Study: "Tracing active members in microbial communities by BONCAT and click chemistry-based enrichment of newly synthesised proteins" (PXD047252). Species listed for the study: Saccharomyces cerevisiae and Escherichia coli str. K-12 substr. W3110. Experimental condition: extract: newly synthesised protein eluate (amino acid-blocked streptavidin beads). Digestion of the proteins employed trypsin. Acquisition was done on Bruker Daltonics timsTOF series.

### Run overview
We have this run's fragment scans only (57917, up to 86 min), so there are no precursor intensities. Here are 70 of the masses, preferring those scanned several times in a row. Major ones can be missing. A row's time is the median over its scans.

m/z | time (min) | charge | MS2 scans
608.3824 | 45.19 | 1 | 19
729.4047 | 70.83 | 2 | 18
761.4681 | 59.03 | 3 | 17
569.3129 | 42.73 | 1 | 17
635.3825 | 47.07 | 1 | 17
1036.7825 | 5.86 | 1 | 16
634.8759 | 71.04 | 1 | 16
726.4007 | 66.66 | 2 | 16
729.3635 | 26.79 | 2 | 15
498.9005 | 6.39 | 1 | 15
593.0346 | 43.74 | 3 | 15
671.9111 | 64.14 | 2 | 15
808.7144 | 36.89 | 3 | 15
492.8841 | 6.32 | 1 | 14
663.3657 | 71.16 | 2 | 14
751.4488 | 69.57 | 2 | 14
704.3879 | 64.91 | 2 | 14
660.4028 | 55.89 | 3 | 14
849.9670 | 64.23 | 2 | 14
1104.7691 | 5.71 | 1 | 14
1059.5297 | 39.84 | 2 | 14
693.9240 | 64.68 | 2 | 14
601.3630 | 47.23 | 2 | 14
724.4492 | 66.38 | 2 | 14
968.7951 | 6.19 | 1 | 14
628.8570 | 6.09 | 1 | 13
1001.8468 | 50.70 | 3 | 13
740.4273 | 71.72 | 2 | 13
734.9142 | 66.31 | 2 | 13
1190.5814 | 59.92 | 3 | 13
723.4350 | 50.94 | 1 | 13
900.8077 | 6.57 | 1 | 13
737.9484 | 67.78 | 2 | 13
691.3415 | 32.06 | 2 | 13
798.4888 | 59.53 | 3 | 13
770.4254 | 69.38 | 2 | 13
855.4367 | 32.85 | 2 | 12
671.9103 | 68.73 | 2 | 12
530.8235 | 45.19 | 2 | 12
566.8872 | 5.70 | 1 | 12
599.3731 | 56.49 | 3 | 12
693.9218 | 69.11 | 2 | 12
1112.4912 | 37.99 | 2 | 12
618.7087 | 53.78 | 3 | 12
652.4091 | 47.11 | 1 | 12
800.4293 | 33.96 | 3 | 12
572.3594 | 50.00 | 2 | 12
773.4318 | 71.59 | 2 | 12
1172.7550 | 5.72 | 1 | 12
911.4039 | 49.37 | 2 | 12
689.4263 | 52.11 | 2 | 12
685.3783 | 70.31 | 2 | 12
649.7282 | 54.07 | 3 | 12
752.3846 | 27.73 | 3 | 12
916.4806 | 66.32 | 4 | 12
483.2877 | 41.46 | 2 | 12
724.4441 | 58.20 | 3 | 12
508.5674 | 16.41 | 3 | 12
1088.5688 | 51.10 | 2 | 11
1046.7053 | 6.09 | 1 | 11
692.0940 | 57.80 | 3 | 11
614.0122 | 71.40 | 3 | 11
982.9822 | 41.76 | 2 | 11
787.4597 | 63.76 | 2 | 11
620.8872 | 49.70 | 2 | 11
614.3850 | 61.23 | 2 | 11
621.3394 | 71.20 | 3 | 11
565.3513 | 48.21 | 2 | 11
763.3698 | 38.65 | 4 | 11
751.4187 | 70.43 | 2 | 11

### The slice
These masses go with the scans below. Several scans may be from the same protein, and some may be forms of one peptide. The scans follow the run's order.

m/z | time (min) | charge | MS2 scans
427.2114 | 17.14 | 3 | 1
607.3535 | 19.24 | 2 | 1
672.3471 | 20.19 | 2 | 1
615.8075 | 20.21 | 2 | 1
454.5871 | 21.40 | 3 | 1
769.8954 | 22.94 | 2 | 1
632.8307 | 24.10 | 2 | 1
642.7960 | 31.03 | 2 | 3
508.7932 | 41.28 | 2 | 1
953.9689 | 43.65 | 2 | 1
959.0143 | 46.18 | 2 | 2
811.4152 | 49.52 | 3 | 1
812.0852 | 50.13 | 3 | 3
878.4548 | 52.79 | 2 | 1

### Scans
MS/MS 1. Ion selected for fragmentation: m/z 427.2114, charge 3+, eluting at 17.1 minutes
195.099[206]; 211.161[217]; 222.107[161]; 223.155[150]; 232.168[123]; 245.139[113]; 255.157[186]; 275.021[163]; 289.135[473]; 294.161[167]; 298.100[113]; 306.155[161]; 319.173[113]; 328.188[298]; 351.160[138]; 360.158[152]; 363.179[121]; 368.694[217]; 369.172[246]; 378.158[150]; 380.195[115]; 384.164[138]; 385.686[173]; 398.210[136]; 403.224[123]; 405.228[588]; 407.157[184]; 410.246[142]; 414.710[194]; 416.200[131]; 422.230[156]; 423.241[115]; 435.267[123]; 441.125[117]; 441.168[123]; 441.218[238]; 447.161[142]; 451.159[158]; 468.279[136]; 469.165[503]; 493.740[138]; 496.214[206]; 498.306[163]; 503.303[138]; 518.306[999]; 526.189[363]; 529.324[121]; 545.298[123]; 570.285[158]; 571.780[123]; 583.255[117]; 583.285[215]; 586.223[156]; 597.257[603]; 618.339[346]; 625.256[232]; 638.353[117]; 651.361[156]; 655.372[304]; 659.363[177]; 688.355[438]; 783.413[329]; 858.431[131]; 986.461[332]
Rank 1: HGVSDEHIVMR
Confidence: confident
Fragment assignments:
195.099[206] "?"; 211.161[217] "?"; 222.107[161] "?"; 223.155[150] "?"; 232.168[123] "?"; 245.139[113] "?"; 255.157[186] "?"; 275.021[163] "?"; 289.135[473] "y2-NH3"; 294.161[167] "b3"; 298.100[113] "?"; 306.155[161] "y2"; 319.173[113] "?"; 328.188[298] "y5++"; 351.160[138] "?"; 360.158[152] "?"; 363.179[121] "b4-H2O"; 368.694[217] "?"; 369.172[246] "?"; 378.158[150] "?"; 380.195[115] "?"; 384.164[138] "?"; 385.686[173] "?"; 398.210[136] "?"; 403.224[123] "?"; 405.228[588] "y3"; 407.157[184] "?"; 410.246[142] "?"; 414.710[194] "?"; 416.200[131] "?"; 422.230[156] "?"; 423.241[115] "?"; 435.267[123] "?"; 441.125[117] "?"; 441.168[123] "?"; 441.218[238] "y7-H2O++"; 447.161[142] "?"; 451.159[158] "?"; 468.279[136] "?"; 469.165[503] "internal-SDEH"; 493.740[138] "y8++"; 496.214[206] "b5"; 498.306[163] "?"; 503.303[138] "?"; 518.306[999] "y4"; 526.189[363] "?"; 529.324[121] "?"; 545.298[123] "?"; 570.285[158] "?"; 571.780[123] "y10++"; 583.255[117] "?"; 583.285[215] "?"; 586.223[156] "?"; 597.257[603] "a6"; 618.339[346] "?"; 625.256[232] "b6"; 638.353[117] "y5-NH3"; 651.361[156] "?"; 655.372[304] "y5"; 659.363[177] "?"; 688.355[438] "?"; 783.413[329] "?"; 858.431[131] "?"; 986.461[332] "y8"

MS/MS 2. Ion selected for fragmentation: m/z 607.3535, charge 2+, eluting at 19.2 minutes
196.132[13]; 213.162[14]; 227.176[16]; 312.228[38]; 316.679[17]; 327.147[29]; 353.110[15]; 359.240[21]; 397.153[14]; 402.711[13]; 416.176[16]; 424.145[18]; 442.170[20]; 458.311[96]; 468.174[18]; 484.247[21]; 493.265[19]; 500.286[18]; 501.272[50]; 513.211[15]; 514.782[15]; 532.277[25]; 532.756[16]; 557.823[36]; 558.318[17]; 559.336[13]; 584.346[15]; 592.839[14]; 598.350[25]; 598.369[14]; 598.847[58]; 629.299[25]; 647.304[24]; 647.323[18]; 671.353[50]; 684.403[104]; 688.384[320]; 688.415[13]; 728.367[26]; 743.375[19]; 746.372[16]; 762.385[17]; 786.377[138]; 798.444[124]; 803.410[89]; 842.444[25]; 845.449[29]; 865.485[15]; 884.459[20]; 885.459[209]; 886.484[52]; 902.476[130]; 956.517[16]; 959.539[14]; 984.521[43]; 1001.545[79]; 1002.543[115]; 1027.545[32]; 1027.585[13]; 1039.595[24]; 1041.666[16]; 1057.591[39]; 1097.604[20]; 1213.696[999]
Rank 1: VLVVDGGGSVRR
Confidence: confident
Fragment assignments:
196.132[13] "?"; 213.162[14] "b2"; 227.176[16] "?"; 312.228[38] "b3"; 316.679[17] "?"; 327.147[29] "?"; 353.110[15] "?"; 359.240[21] "?"; 397.153[14] "?"; 402.711[13] "?"; 416.176[16] "?"; 424.145[18] "?"; 442.170[20] "?"; 458.311[96] "?"; 468.174[18] "?"; 484.247[21] "?"; 493.265[19] "?"; 500.286[18] "y4-NH3"; 501.272[50] "y10++"; 513.211[15] "?"; 514.782[15] "?"; 532.277[25] "?"; 532.756[16] "?"; 557.823[36] "y11++"; 558.318[17] "?"; 559.336[13] "?"; 584.346[15] "?"; 592.839[14] "?"; 598.350[25] "precursor-H2O++"; 598.369[14] "?"; 598.847[58] "precursor-NH3++"; 629.299[25] "?"; 647.304[24] "?"; 647.323[18] "?"; 671.353[50] "y7-NH3"; 684.403[104] "?"; 688.384[320] "y7"; 688.415[13] "?"; 728.367[26] "?"; 743.375[19] "?"; 746.372[16] "?"; 762.385[17] "?"; 786.377[138] "y8-NH3"; 798.444[124] "?"; 803.410[89] "y8"; 842.444[25] "?"; 845.449[29] "?"; 865.485[15] "b10-H2O"; 884.459[20] "y9-H2O"; 885.459[209] "y9-NH3"; 886.484[52] "?"; 902.476[130] "y9"; 956.517[16] "?"; 959.539[14] "?"; 984.521[43] "y10-NH3"; 1001.545[79] "y10"; 1002.543[115] "?"; 1027.545[32] "?"; 1027.585[13] "?"; 1039.595[24] "b11"; 1041.666[16] "?"; 1057.591[39] "?"; 1097.604[20] "y11-NH3"; 1213.696[999] "precursor"
Probably co-isolated: GEAASNPEVIAR [z=2] - y3 359.24, b5 416.18, y4 458.31, y6 684.40, y7 798.44, y9 956.52, y10 1027.55

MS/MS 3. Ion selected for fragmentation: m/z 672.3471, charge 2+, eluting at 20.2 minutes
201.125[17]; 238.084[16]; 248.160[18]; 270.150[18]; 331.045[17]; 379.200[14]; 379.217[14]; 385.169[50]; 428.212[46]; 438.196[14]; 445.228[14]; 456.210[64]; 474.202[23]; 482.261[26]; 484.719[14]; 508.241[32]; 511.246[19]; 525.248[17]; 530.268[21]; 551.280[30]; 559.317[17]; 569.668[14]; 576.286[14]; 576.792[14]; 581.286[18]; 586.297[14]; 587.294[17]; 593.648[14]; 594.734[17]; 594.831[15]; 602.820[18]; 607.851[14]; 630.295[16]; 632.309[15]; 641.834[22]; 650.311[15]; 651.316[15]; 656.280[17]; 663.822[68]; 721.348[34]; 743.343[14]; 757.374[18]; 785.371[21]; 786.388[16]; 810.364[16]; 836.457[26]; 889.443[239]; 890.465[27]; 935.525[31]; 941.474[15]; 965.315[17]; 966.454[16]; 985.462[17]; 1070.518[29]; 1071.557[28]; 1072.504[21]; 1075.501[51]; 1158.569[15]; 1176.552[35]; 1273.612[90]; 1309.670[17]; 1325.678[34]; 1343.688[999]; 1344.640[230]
Rank 1: IEVGRDDGVEVR
Confidence: fairly confident
Fragment assignments:
201.125[17] "?"; 238.084[16] "?"; 248.160[18] "?"; 270.150[18] "?"; 331.045[17] "?"; 379.200[14] "?"; 379.217[14] "?"; 385.169[50] "?"; 428.212[46] "?"; 438.196[14] "?"; 445.228[14] "?"; 456.210[64] "?"; 474.202[23] "?"; 482.261[26] "?"; 484.719[14] "?"; 508.241[32] "?"; 511.246[19] "?"; 525.248[17] "?"; 530.268[21] "?"; 551.280[30] "y10++"; 559.317[17] "y5"; 569.668[14] "?"; 576.286[14] "b11-H2O++"; 576.792[14] "b11-H2O++ isotope"; 581.286[18] "?"; 586.297[14] "?"; 587.294[17] "?"; 593.648[14] "?"; 594.734[17] "?"; 594.831[15] "?"; 602.820[18] "?"; 607.851[14] "?"; 630.295[16] "?"; 632.309[15] "?"; 641.834[22] "?"; 650.311[15] "?"; 651.316[15] "?"; 656.280[17] "?"; 663.822[68] "precursor-NH3++"; 721.348[34] "?"; 743.343[14] "?"; 757.374[18] "?"; 785.371[21] "b7"; 786.388[16] "?"; 810.364[16] "?"; 836.457[26] "?"; 889.443[239] "?"; 890.465[27] "?"; 935.525[31] "?"; 941.474[15] "b9"; 965.315[17] "?"; 966.454[16] "?"; 985.462[17] "y9-NH3"; 1070.518[29] "b10"; 1071.557[28] "?"; 1072.504[21] "?"; 1075.501[51] "?"; 1158.569[15] "?"; 1176.552[35] "?"; 1273.612[90] "?"; 1309.670[17] "?"; 1325.678[34] "?"; 1343.688[999] "precursor"; 1344.640[230] "?"
Probably co-isolated: APTGEPAAAAEMTK [z=2] - y2 248.16, y3 379.20, b5 456.21, y4 508.24, y6 650.31, y7 721.35, y9 889.44, b11 966.45, y11 1075.50, y12 1176.55

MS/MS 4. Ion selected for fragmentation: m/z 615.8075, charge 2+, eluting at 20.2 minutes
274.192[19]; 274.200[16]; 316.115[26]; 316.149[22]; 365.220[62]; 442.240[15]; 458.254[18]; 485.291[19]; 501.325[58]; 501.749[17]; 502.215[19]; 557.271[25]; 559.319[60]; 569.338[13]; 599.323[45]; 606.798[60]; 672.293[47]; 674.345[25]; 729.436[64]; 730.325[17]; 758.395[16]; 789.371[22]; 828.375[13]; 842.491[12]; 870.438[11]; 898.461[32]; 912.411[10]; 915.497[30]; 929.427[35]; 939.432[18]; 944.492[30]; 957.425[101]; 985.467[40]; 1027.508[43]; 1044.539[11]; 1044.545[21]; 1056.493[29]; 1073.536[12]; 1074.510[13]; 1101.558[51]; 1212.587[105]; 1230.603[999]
Against scan 3, the neutral mass is about 113.08 Da lighter. Recurring here: that scan's y5. Moved by the same mass: scan 3's b7 to 672.29 (b6 here), b10 to 957.43 (b9 here).
Rank 1: EVGRDDGVEVR
Confidence: confident
Fragment assignments:
274.192[19] "?"; 274.200[16] "?"; 316.115[26] "?"; 316.149[22] "?"; 365.220[62] "?"; 442.240[15] "b4"; 458.254[18] "?"; 485.291[19] "?"; 501.325[58] "?"; 501.749[17] "y9++"; 502.215[19] "?"; 557.271[25] "b5"; 559.319[60] "y5"; 569.338[13] "?"; 599.323[45] "?"; 606.798[60] "precursor-H2O++"; 672.293[47] "b6"; 674.345[25] "y6"; 729.436[64] "?"; 730.325[17] "?"; 758.395[16] "?"; 789.371[22] "y7"; 828.375[13] "b8"; 842.491[12] "?"; 870.438[11] "?"; 898.461[32] "?"; 912.411[10] "?"; 915.497[30] "?"; 929.427[35] "a9"; 939.432[18] "?"; 944.492[30] "?"; 957.425[101] "b9"; 985.467[40] "y9-NH3"; 1027.508[43] "?"; 1044.539[11] "?"; 1044.545[21] "?"; 1056.493[29] "b10"; 1073.536[12] "?"; 1074.510[13] "?"; 1101.558[51] "y10"; 1212.587[105] "?"; 1230.603[999] "precursor"

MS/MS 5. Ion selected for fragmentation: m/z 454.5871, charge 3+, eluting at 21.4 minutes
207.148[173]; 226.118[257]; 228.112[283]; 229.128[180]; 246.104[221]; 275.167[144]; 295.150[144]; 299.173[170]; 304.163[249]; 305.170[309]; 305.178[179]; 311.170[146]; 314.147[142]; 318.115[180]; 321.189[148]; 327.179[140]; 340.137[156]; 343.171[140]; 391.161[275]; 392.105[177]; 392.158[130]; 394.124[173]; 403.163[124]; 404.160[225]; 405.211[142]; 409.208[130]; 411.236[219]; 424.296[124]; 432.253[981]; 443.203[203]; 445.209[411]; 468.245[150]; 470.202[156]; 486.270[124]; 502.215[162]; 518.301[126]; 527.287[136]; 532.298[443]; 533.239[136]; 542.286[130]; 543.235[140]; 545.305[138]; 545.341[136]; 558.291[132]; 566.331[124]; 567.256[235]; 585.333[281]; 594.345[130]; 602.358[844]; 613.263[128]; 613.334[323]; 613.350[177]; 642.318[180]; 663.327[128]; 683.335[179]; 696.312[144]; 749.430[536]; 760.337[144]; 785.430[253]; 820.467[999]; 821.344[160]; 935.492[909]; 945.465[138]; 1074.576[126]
Rank 1: ANLKDAFGIKER
Confidence: confident
Fragment assignments:
207.148[173] "?"; 226.118[257] "?"; 228.112[283] "?"; 229.128[180] "?"; 246.104[221] "?"; 275.167[144] "?"; 295.150[144] "?"; 299.173[170] "b3"; 304.163[249] "y2"; 305.170[309] "?"; 305.178[179] "?"; 311.170[146] "?"; 314.147[142] "?"; 318.115[180] "?"; 321.189[148] "?"; 327.179[140] "?"; 340.137[156] "?"; 343.171[140] "?"; 391.161[275] "internal-DAFG"; 392.105[177] "?"; 392.158[130] "?"; 394.124[173] "?"; 403.163[124] "?"; 404.160[225] "?"; 405.211[142] "?"; 409.208[130] "b8++"; 411.236[219] "?"; 424.296[124] "?"; 432.253[981] "y3"; 443.203[203] "?"; 445.209[411] "?"; 468.245[150] "y8++"; 470.202[156] "?"; 486.270[124] "?"; 502.215[162] "?"; 518.301[126] "?"; 527.287[136] "?"; 532.298[443] "y9++"; 533.239[136] "?"; 542.286[130] "b5"; 543.235[140] "?"; 545.305[138] "?"; 545.341[136] "y4"; 558.291[132] "?"; 566.331[124] "?"; 567.256[235] "?"; 585.333[281] "y5-NH3"; 594.345[130] "?"; 602.358[844] "y5"; 613.263[128] "?"; 613.334[323] "b6"; 613.350[177] "?"; 642.318[180] "?"; 663.327[128] "?"; 683.335[179] "?"; 696.312[144] "?"; 749.430[536] "y6"; 760.337[144] "?"; 785.430[253] "?"; 820.467[999] "y7"; 821.344[160] "?"; 935.492[909] "y8"; 945.465[138] "?"; 1074.576[126] "?"

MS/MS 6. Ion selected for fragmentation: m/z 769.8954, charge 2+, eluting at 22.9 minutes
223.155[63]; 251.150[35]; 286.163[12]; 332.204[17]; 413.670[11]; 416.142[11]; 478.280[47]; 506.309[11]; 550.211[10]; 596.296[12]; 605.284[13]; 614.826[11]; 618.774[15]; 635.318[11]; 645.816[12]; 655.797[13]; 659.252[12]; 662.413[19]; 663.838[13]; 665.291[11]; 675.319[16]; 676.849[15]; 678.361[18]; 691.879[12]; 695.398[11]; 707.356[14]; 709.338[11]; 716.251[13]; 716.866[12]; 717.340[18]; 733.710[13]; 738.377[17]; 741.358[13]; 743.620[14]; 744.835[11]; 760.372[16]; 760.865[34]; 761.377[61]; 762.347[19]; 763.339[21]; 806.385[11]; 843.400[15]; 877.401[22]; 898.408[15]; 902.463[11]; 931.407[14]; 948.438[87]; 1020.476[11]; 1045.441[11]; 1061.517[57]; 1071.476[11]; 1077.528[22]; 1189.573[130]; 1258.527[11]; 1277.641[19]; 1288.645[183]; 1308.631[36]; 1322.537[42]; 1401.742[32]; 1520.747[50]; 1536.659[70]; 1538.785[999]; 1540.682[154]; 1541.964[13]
Rank 1: HIVGAIANEGDISSR
Confidence: confident
Fragment assignments:
223.155[63] "a2"; 251.150[35] "b2"; 286.163[12] "?"; 332.204[17] "b3-H2O"; 413.670[11] "?"; 416.142[11] "internal-NEGD"; 478.280[47] "b5"; 506.309[11] "?"; 550.211[10] "?"; 596.296[12] "?"; 605.284[13] "?"; 614.826[11] "?"; 618.774[15] "?"; 635.318[11] "?"; 645.816[12] "?"; 655.797[13] "?"; 659.252[12] "?"; 662.413[19] "?"; 663.838[13] "?"; 665.291[11] "?"; 675.319[16] "?"; 676.849[15] "?"; 678.361[18] "?"; 691.879[12] "?"; 695.398[11] "?"; 707.356[14] "?"; 709.338[11] "?"; 716.251[13] "?"; 716.866[12] "?"; 717.340[18] "?"; 733.710[13] "?"; 738.377[17] "?"; 741.358[13] "?"; 743.620[14] "?"; 744.835[11] "?"; 760.372[16] "?"; 760.865[34] "?"; 761.377[61] "precursor-NH3++"; 762.347[19] "?"; 763.339[21] "?"; 806.385[11] "?"; 843.400[15] "?"; 877.401[22] "y8"; 898.408[15] "?"; 902.463[11] "?"; 931.407[14] "y9-NH3"; 948.438[87] "y9"; 1020.476[11] "?"; 1045.441[11] "?"; 1061.517[57] "y10"; 1071.476[11] "?"; 1077.528[22] "b11"; 1189.573[130] "y12"; 1258.527[11] "?"; 1277.641[19] "b13"; 1288.645[183] "y13"; 1308.631[36] "?"; 1322.537[42] "?"; 1401.742[32] "y14"; 1520.747[50] "?"; 1536.659[70] "?"; 1538.785[999] "precursor"; 1540.682[154] "?"; 1541.964[13] "?"

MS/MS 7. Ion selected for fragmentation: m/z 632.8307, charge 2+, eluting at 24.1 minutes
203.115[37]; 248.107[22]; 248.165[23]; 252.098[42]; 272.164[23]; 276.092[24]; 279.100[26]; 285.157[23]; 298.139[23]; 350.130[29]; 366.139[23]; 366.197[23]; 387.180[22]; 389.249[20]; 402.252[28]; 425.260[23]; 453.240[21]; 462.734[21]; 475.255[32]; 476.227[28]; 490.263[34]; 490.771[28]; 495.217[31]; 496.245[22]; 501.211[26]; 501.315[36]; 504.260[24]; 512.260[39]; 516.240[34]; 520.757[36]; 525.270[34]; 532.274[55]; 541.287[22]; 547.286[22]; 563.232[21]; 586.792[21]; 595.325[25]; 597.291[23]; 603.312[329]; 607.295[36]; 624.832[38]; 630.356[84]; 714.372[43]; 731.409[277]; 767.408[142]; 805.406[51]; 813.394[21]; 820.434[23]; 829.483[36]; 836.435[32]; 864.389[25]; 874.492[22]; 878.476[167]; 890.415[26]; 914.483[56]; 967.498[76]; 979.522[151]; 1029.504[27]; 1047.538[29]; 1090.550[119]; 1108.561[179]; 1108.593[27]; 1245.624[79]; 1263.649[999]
Rank 1: GVETFKAEVER
Confidence: confident
Fragment assignments:
203.115[37] "?"; 248.107[22] "?"; 248.165[23] "?"; 252.098[42] "?"; 272.164[23] "?"; 276.092[24] "?"; 279.100[26] "?"; 285.157[23] "?"; 298.139[23] "?"; 350.130[29] "?"; 366.139[23] "?"; 366.197[23] "?"; 387.180[22] "b4"; 389.249[20] "?"; 402.252[28] "?"; 425.260[23] "?"; 453.240[21] "?"; 462.734[21] "?"; 475.255[32] "?"; 476.227[28] "?"; 490.263[34] "y8++"; 490.771[28] "?"; 495.217[31] "?"; 496.245[22] "?"; 501.211[26] "?"; 501.315[36] "?"; 504.260[24] "?"; 512.260[39] "?"; 516.240[34] "b5-H2O"; 520.757[36] "?"; 525.270[34] "?"; 532.274[55] "y4"; 541.287[22] "?"; 547.286[22] "?"; 563.232[21] "?"; 586.792[21] "?"; 595.325[25] "y10-H2O++"; 597.291[23] "?"; 603.312[329] "y5"; 607.295[36] "?"; 624.832[38] "?"; 630.356[84] "?"; 714.372[43] "y6-NH3"; 731.409[277] "y6"; 767.408[142] "?"; 805.406[51] "?"; 813.394[21] "?"; 820.434[23] "?"; 829.483[36] "?"; 836.435[32] "?"; 864.389[25] "?"; 874.492[22] "?"; 878.476[167] "y7"; 890.415[26] "?"; 914.483[56] "?"; 967.498[76] "?"; 979.522[151] "y8"; 1029.504[27] "?"; 1047.538[29] "?"; 1090.550[119] "b10"; 1108.561[179] "y9"; 1108.593[27] "?"; 1245.624[79] "?"; 1263.649[999] "?"

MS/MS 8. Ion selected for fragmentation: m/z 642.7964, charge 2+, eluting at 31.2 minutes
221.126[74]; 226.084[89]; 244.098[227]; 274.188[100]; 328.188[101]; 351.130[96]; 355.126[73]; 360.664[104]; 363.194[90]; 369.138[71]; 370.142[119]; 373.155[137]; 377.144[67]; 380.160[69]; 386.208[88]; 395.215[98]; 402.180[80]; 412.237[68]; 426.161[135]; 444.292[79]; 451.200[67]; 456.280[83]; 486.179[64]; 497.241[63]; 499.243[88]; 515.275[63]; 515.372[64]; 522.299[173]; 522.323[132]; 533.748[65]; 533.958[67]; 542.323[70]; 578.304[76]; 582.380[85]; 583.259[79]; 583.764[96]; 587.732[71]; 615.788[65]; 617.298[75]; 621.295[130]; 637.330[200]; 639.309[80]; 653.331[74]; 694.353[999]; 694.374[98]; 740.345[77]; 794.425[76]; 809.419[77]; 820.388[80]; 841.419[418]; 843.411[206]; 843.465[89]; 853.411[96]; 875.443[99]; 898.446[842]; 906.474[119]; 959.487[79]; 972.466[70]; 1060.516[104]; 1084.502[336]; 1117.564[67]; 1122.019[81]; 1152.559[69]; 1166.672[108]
Rank 1: EAGEGFGDFTVR
Confidence: confident
Fragment assignments:
221.126[74] "?"; 226.084[89] "?"; 244.098[227] "?"; 274.188[100] "y2"; 328.188[101] "?"; 351.130[96] "?"; 355.126[73] "?"; 360.664[104] "?"; 363.194[90] "?"; 369.138[71] "b4-H2O"; 370.142[119] "?"; 373.155[137] "?"; 377.144[67] "internal-GFGD"; 380.160[69] "?"; 386.208[88] "?"; 395.215[98] "?"; 402.180[80] "?"; 412.237[68] "?"; 426.161[135] "b5-H2O"; 444.292[79] "?"; 451.200[67] "?"; 456.280[83] "?"; 486.179[64] "?"; 497.241[63] "?"; 499.243[88] "?"; 515.275[63] "?"; 515.372[64] "?"; 522.299[173] "y4"; 522.323[132] "?"; 533.748[65] "y10-H2O++"; 533.958[67] "?"; 542.323[70] "?"; 578.304[76] "?"; 582.380[85] "?"; 583.259[79] "?"; 583.764[96] "?"; 587.732[71] "?"; 615.788[65] "?"; 617.298[75] "?"; 621.295[130] "?"; 637.330[200] "y5"; 639.309[80] "?"; 653.331[74] "?"; 694.353[999] "y6"; 694.374[98] "?"; 740.345[77] "?"; 794.425[76] "?"; 809.419[77] "?"; 820.388[80] "?"; 841.419[418] "y7"; 843.411[206] "?"; 843.465[89] "?"; 853.411[96] "?"; 875.443[99] "?"; 898.446[842] "y8"; 906.474[119] "?"; 959.487[79] "?"; 972.466[70] "?"; 1060.516[104] "?"; 1084.502[336] "y10"; 1117.564[67] "?"; 1122.019[81] "?"; 1152.559[69] "?"; 1166.672[108] "?"

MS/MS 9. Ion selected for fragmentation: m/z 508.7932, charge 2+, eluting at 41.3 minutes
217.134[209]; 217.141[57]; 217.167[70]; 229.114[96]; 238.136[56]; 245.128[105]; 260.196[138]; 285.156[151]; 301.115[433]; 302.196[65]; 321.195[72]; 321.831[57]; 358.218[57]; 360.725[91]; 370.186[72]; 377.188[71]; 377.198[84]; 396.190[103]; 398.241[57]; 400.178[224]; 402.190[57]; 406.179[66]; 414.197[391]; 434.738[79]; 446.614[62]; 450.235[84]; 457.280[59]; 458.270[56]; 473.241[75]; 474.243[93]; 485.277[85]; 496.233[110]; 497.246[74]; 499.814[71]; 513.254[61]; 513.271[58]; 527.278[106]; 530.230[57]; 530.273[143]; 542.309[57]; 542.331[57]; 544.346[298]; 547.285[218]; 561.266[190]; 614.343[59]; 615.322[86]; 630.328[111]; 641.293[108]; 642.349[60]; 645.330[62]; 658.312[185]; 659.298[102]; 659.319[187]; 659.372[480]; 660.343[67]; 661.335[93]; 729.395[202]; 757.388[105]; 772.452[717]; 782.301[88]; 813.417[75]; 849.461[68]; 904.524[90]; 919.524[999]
Rank 1: PFLDGQVIK
Confidence: confident
Fragment assignments:
217.134[209] "a2"; 217.141[57] "?"; 217.167[70] "?"; 229.114[96] "?"; 238.136[56] "?"; 245.128[105] "b2"; 260.196[138] "y2"; 285.156[151] "internal-GQV"; 301.115[433] "internal-DGQ"; 302.196[65] "?"; 321.195[72] "?"; 321.831[57] "?"; 358.218[57] "b3"; 360.725[91] "?"; 370.186[72] "?"; 377.188[71] "?"; 377.198[84] "?"; 396.190[103] "?"; 398.241[57] "internal-GQVI"; 400.178[224] "?"; 402.190[57] "?"; 406.179[66] "?"; 414.197[391] "internal-LDGQ"; 434.738[79] "?"; 446.614[62] "?"; 450.235[84] "?"; 457.280[59] "?"; 458.270[56] "?"; 473.241[75] "b4"; 474.243[93] "?"; 485.277[85] "?"; 496.233[110] "?"; 497.246[74] "?"; 499.814[71] "?"; 513.254[61] "?"; 513.271[58] "?"; 527.278[106] "?"; 530.230[57] "?"; 530.273[143] "?"; 542.309[57] "?"; 542.331[57] "?"; 544.346[298] "y5"; 547.285[218] "?"; 561.266[190] "?"; 614.343[59] "?"; 615.322[86] "?"; 630.328[111] "a6"; 641.293[108] "b6-NH3"; 642.349[60] "y6-NH3"; 645.330[62] "?"; 658.312[185] "b6"; 659.298[102] "?"; 659.319[187] "?"; 659.372[480] "y6"; 660.343[67] "?"; 661.335[93] "?"; 729.395[202] "a7"; 757.388[105] "b7"; 772.452[717] "y7"; 782.301[88] "?"; 813.417[75] "?"; 849.461[68] "?"; 904.524[90] "?"; 919.524[999] "y8"

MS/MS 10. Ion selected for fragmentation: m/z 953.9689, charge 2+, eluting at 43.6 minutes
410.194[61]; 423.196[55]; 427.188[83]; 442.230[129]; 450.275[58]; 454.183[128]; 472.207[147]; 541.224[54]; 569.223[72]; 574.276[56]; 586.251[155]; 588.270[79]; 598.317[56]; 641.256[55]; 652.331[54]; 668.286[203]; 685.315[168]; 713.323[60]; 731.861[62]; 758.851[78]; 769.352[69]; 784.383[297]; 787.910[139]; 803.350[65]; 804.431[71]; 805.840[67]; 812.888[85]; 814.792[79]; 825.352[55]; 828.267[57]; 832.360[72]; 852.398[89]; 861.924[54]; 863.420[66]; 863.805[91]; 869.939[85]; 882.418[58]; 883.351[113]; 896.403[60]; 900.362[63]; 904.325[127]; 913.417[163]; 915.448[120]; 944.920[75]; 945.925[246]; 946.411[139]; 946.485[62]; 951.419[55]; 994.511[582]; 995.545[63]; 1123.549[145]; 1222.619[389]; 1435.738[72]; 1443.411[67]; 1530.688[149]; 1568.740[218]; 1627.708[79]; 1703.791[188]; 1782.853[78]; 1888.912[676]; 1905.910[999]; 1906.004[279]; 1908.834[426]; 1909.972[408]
Rank 1: QEDVNVVEPLFSNFGGR
Confidence: fairly confident
Fragment assignments:
410.194[61] "?"; 423.196[55] "?"; 427.188[83] "?"; 442.230[129] "internal-NVVE"; 450.275[58] "?"; 454.183[128] "?"; 472.207[147] "b4"; 541.224[54] "?"; 569.223[72] "b5-NH3"; 574.276[56] "?"; 586.251[155] "b5"; 588.270[79] "?"; 598.317[56] "?"; 641.256[55] "?"; 652.331[54] "y12-H2O++"; 668.286[203] "b6-NH3"; 685.315[168] "b6"; 713.323[60] "?"; 731.861[62] "?"; 758.851[78] "?"; 769.352[69] "?"; 784.383[297] "b7"; 787.910[139] "?"; 803.350[65] "?"; 804.431[71] "?"; 805.840[67] "?"; 812.888[85] "?"; 814.792[79] "?"; 825.352[55] "?"; 828.267[57] "?"; 832.360[72] "?"; 852.398[89] "?"; 861.924[54] "?"; 863.420[66] "?"; 863.805[91] "?"; 869.939[85] "?"; 882.418[58] "?"; 883.351[113] "?"; 896.403[60] "b8-NH3"; 900.362[63] "?"; 904.325[127] "?"; 913.417[163] "b8"; 915.448[120] "?"; 944.920[75] "?"; 945.925[246] "?"; 946.411[139] "?"; 946.485[62] "?"; 951.419[55] "?"; 994.511[582] "y9"; 995.545[63] "?"; 1123.549[145] "b10"; 1222.619[389] "y11"; 1435.738[72] "y13"; 1443.411[67] "?"; 1530.688[149] "?"; 1568.740[218] "?"; 1627.708[79] "?"; 1703.791[188] "?"; 1782.853[78] "?"; 1888.912[676] "?"; 1905.910[999] "?"; 1906.004[279] "?"; 1908.834[426] "?"; 1909.972[408] "?"

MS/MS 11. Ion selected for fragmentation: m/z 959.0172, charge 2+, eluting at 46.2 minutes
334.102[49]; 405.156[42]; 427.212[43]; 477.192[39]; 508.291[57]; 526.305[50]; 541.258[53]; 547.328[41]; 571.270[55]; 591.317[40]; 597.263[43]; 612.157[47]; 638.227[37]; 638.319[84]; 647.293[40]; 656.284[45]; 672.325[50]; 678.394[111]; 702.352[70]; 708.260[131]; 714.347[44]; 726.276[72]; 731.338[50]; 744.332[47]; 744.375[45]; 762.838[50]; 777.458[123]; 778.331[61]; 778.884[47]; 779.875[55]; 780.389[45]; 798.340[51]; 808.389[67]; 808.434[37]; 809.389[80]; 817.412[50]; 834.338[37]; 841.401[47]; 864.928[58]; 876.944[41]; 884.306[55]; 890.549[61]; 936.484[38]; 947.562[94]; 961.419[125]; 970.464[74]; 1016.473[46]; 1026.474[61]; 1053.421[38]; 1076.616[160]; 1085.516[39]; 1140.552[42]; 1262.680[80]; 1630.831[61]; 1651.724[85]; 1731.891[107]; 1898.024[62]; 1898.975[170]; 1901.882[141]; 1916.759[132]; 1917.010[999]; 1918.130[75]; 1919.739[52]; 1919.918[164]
Rank 1: LAVQNEWEGLVIYGAVR
Confidence: confident
Fragment assignments:
334.102[49] "?"; 405.156[42] "?"; 427.212[43] "?"; 477.192[39] "?"; 508.291[57] "b5-H2O"; 526.305[50] "b5"; 541.258[53] "?"; 547.328[41] "?"; 571.270[55] "?"; 591.317[40] "?"; 597.263[43] "?"; 612.157[47] "?"; 638.227[37] "?"; 638.319[84] "b6-NH3"; 647.293[40] "?"; 656.284[45] "?"; 672.325[50] "?"; 678.394[111] "y6"; 702.352[70] "?"; 708.260[131] "?"; 714.347[44] "?"; 726.276[72] "?"; 731.338[50] "?"; 744.332[47] "?"; 744.375[45] "y13-H2O++"; 762.838[50] "?"; 777.458[123] "y7"; 778.331[61] "?"; 778.884[47] "?"; 779.875[55] "?"; 780.389[45] "?"; 798.340[51] "?"; 808.389[67] "?"; 808.434[37] "?"; 809.389[80] "?"; 817.412[50] "y14++"; 834.338[37] "?"; 841.401[47] "?"; 864.928[58] "?"; 876.944[41] "?"; 884.306[55] "?"; 890.549[61] "y8"; 936.484[38] "?"; 947.562[94] "y9"; 961.419[125] "?"; 970.464[74] "b8"; 1016.473[46] "?"; 1026.474[61] "?"; 1053.421[38] "?"; 1076.616[160] "y10"; 1085.516[39] "?"; 1140.552[42] "b10"; 1262.680[80] "y11"; 1630.831[61] "?"; 1651.724[85] "?"; 1731.891[107] "?"; 1898.024[62] "?"; 1898.975[170] "?"; 1901.882[141] "?"; 1916.759[132] "?"; 1917.010[999] "precursor"; 1918.130[75] "?"; 1919.739[52] "?"; 1919.918[164] "?"

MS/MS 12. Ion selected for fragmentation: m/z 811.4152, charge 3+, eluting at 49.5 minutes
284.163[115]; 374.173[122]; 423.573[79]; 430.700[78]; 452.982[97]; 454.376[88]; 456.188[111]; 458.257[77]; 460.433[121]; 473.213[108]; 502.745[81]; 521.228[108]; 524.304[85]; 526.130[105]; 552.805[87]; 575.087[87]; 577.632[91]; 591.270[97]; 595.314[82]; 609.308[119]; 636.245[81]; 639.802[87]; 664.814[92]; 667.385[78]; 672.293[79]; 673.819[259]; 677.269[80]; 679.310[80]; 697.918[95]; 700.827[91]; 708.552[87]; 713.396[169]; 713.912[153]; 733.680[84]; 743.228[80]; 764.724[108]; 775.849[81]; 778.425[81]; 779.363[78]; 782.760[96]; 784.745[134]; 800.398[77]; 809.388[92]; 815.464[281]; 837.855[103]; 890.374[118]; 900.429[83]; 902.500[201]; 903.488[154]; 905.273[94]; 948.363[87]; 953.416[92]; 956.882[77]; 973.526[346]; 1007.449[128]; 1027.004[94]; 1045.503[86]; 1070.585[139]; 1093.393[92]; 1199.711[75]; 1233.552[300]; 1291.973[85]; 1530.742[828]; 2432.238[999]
Rank 1: M[Oxidation]YKENIT[Dehydrated]EPEILASLDELIGR
Confidence: doubtful
Close rivals: M[Oxidation]YKE[Dehydrated]NITEPEILASLDELIGR (doubtful); M[Oxidation]YKENITE[Dehydrated]PEILASLDELIGR (doubtful)
Fragment assignments (top candidate):
284.163[115] "?"; 374.173[122] "?"; 423.573[79] "?"; 430.700[78] "b7-H2O++"; 452.982[97] "?"; 454.376[88] "?"; 456.188[111] "?"; 458.257[77] "?"; 460.433[121] "?"; 473.213[108] "?"; 502.745[81] "?"; 521.228[108] "?"; 524.304[85] "internal-PEILA"; 526.130[105] "?"; 552.805[87] "?"; 575.087[87] "?"; 577.632[91] "?"; 591.270[97] "?"; 595.314[82] "?"; 609.308[119] "?"; 636.245[81] "?"; 639.802[87] "?"; 664.814[92] "b11-H2O++"; 667.385[78] "?"; 672.293[79] "?"; 673.819[259] "b11++"; 677.269[80] "?"; 679.310[80] "?"; 697.918[95] "?"; 700.827[91] "?"; 708.552[87] "?"; 713.396[169] "y13++"; 713.912[153] "?"; 733.680[84] "?"; 743.228[80] "?"; 764.724[108] "?"; 775.849[81] "?"; 778.425[81] "?"; 779.363[78] "?"; 782.760[96] "?"; 784.745[134] "?"; 800.398[77] "b14-H2O++"; 809.388[92] "b14++"; 815.464[281] "y7"; 837.855[103] "?"; 890.374[118] "?"; 900.429[83] "?"; 902.500[201] "y8"; 903.488[154] "?"; 905.273[94] "?"; 948.363[87] "?"; 953.416[92] "?"; 956.882[77] "?"; 973.526[346] "y9"; 1007.449[128] "b8"; 1027.004[94] "?"; 1045.503[86] "?"; 1070.585[139] "?"; 1093.393[92] "?"; 1199.711[75] "y11"; 1233.552[300] "b10"; 1291.973[85] "?"; 1530.742[828] "b13"; 2432.238[999] "precursor"

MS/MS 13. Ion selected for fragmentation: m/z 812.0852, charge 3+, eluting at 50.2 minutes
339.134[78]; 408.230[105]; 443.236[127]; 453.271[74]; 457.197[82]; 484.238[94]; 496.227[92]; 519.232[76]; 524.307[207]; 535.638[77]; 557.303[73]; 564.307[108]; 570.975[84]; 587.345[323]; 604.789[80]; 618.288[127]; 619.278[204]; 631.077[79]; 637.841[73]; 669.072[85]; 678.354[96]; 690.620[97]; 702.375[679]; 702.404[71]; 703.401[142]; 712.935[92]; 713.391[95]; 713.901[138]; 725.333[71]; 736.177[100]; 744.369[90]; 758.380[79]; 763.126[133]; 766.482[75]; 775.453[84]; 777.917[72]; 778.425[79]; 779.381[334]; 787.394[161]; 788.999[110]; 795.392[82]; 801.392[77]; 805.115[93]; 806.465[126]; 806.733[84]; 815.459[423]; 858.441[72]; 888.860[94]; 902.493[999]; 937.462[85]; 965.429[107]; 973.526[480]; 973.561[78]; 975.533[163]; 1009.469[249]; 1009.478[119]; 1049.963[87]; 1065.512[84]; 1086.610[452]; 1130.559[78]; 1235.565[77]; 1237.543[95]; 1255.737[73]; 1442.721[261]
Rank 1: MYKENITEPEILASLDELIGR
Confidence: confident
Fragment assignments:
339.134[78] "?"; 408.230[105] "y7++"; 443.236[127] "y8-NH3++"; 453.271[74] "internal-PEIL"; 457.197[82] "?"; 484.238[94] "?"; 496.227[92] "b8-H2O++"; 519.232[76] "?"; 524.307[207] "internal-PEILA"; 535.638[77] "?"; 557.303[73] "?"; 564.307[108] "?"; 570.975[84] "?"; 587.345[323] "y5"; 604.789[80] "?"; 618.288[127] "b10++"; 619.278[204] "?"; 631.077[79] "?"; 637.841[73] "?"; 669.072[85] "?"; 678.354[96] "?"; 690.620[97] "?"; 702.375[679] "y6"; 702.404[71] "?"; 703.401[142] "?"; 712.935[92] "?"; 713.391[95] "y13++"; 713.901[138] "?"; 725.333[71] "?"; 736.177[100] "?"; 744.369[90] "?"; 758.380[79] "b13-NH3++"; 763.126[133] "?"; 766.482[75] "?"; 775.453[84] "?"; 777.917[72] "y14++"; 778.425[79] "y14++ isotope"; 779.381[334] "b6"; 787.394[161] "?"; 788.999[110] "?"; 795.392[82] "?"; 801.392[77] "b14-H2O++"; 805.115[93] "?"; 806.465[126] "?"; 806.733[84] "?"; 815.459[423] "y7"; 858.441[72] "b15-NH3++"; 888.860[94] "?"; 902.493[999] "y8"; 937.462[85] "?"; 965.429[107] "?"; 973.526[480] "y9"; 973.561[78] "?"; 975.533[163] "?"; 1009.469[249] "b8"; 1009.478[119] "?"; 1049.963[87] "?"; 1065.512[84] "?"; 1086.610[452] "y10"; 1130.559[78] "b20++"; 1235.565[77] "b10"; 1237.543[95] "?"; 1255.737[73] "?"; 1442.721[261] "?"

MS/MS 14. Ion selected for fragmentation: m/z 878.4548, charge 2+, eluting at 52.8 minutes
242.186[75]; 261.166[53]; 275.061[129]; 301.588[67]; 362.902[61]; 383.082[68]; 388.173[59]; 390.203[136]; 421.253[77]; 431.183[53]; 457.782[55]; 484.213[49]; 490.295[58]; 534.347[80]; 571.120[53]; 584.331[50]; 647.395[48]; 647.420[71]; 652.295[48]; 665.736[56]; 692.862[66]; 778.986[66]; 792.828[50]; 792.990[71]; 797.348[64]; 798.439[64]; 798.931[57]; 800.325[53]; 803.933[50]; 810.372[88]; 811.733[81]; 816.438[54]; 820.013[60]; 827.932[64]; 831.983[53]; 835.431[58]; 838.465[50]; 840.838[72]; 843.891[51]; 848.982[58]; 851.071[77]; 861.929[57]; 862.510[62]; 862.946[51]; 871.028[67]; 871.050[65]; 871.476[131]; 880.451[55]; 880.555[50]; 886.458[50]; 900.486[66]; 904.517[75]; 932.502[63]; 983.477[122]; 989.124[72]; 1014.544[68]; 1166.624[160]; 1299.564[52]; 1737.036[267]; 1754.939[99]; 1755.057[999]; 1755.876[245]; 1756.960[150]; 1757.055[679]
Rank 1: FLEAEDFDAAIIFVR
Confidence: fairly confident
Fragment assignments:
242.186[75] "?"; 261.166[53] "?"; 275.061[129] "?"; 301.588[67] "?"; 362.902[61] "?"; 383.082[68] "?"; 388.173[59] "?"; 390.203[136] "b3"; 421.253[77] "y3"; 431.183[53] "?"; 457.782[55] "?"; 484.213[49] "?"; 490.295[58] "?"; 534.347[80] "y4"; 571.120[53] "?"; 584.331[50] "?"; 647.395[48] "?"; 647.420[71] "y5"; 652.295[48] "?"; 665.736[56] "?"; 692.862[66] "?"; 778.986[66] "?"; 792.828[50] "?"; 792.990[71] "?"; 797.348[64] "?"; 798.439[64] "?"; 798.931[57] "?"; 800.325[53] "?"; 803.933[50] "?"; 810.372[88] "?"; 811.733[81] "?"; 816.438[54] "?"; 820.013[60] "?"; 827.932[64] "?"; 831.983[53] "?"; 835.431[58] "?"; 838.465[50] "?"; 840.838[72] "?"; 843.891[51] "?"; 848.982[58] "?"; 851.071[77] "?"; 861.929[57] "?"; 862.510[62] "?"; 862.946[51] "?"; 871.028[67] "?"; 871.050[65] "?"; 871.476[131] "?"; 880.451[55] "?"; 880.555[50] "?"; 886.458[50] "?"; 900.486[66] "?"; 904.517[75] "y8"; 932.502[63] "?"; 983.477[122] "?"; 989.124[72] "?"; 1014.544[68] "?"; 1166.624[160] "y10"; 1299.564[52] "?"; 1737.036[267] "?"; 1754.939[99] "?"; 1755.057[999] "?"; 1755.876[245] "?"; 1756.960[150] "?"; 1757.055[679] "?"

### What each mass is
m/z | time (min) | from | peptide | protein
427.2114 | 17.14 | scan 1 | HGVSDEHIVMR | cysI
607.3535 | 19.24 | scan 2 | VLVVDGGGSVRR | rraA
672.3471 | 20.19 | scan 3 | IEVGRDDGVEVR | deaD
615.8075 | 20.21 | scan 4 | EVGRDDGVEVR | deaD
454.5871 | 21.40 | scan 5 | ANLKDAFGIKER | rimM
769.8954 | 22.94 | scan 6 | HIVGAIANEGDISSR | deaD
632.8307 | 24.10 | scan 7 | GVETFKAEVER | cysI
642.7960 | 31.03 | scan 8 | EAGEGFGDFTVR | cysI
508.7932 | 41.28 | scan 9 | PFLDGQVIK | rimM
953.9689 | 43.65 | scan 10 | QEDVNVVEPLFSNFGGR | rraA
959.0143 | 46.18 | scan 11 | LAVQNEWEGLVIYGAVR | rraA
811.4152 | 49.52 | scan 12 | M[Oxidation]YKENIT[Dehydrated]EPEILASLDELIGR (only a guess) | cysI, if the peptide is right
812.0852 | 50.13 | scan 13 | MYKENITEPEILASLDELIGR | cysI
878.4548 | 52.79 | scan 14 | FLEAEDFDAAIIFVR | deaD

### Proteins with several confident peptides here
- Scans 1, 7, 8 and 13: 4 peptides of Sulfite reductase [NADPH] hemoprotein beta-component (cysI, Q8X7U2). These scans cover residues 315-325, 465-475, 517-537 and 543-554 of its 570 residues. Scan 12 may belong here too.
- Scans 2, 10 and 11: 3 peptides of Regulator of ribonuclease activity A (rraA, P0A8R2). These scans cover residues 13-29, 60-71 and 81-97 of its 161 residues.
- Scans 3, 4, 6 and 14: 4 peptides of ATP-dependent RNA helicase DeaD (deaD, Q8XA87). These scans cover residues 239-253 and 491-517 of its 629 residues.
- Scans 5 and 9: 2 peptides of Ribosome maturation factor RimM (rimM, P0A7X8). These scans cover residues 143-154 and 157-165 of its 182 residues.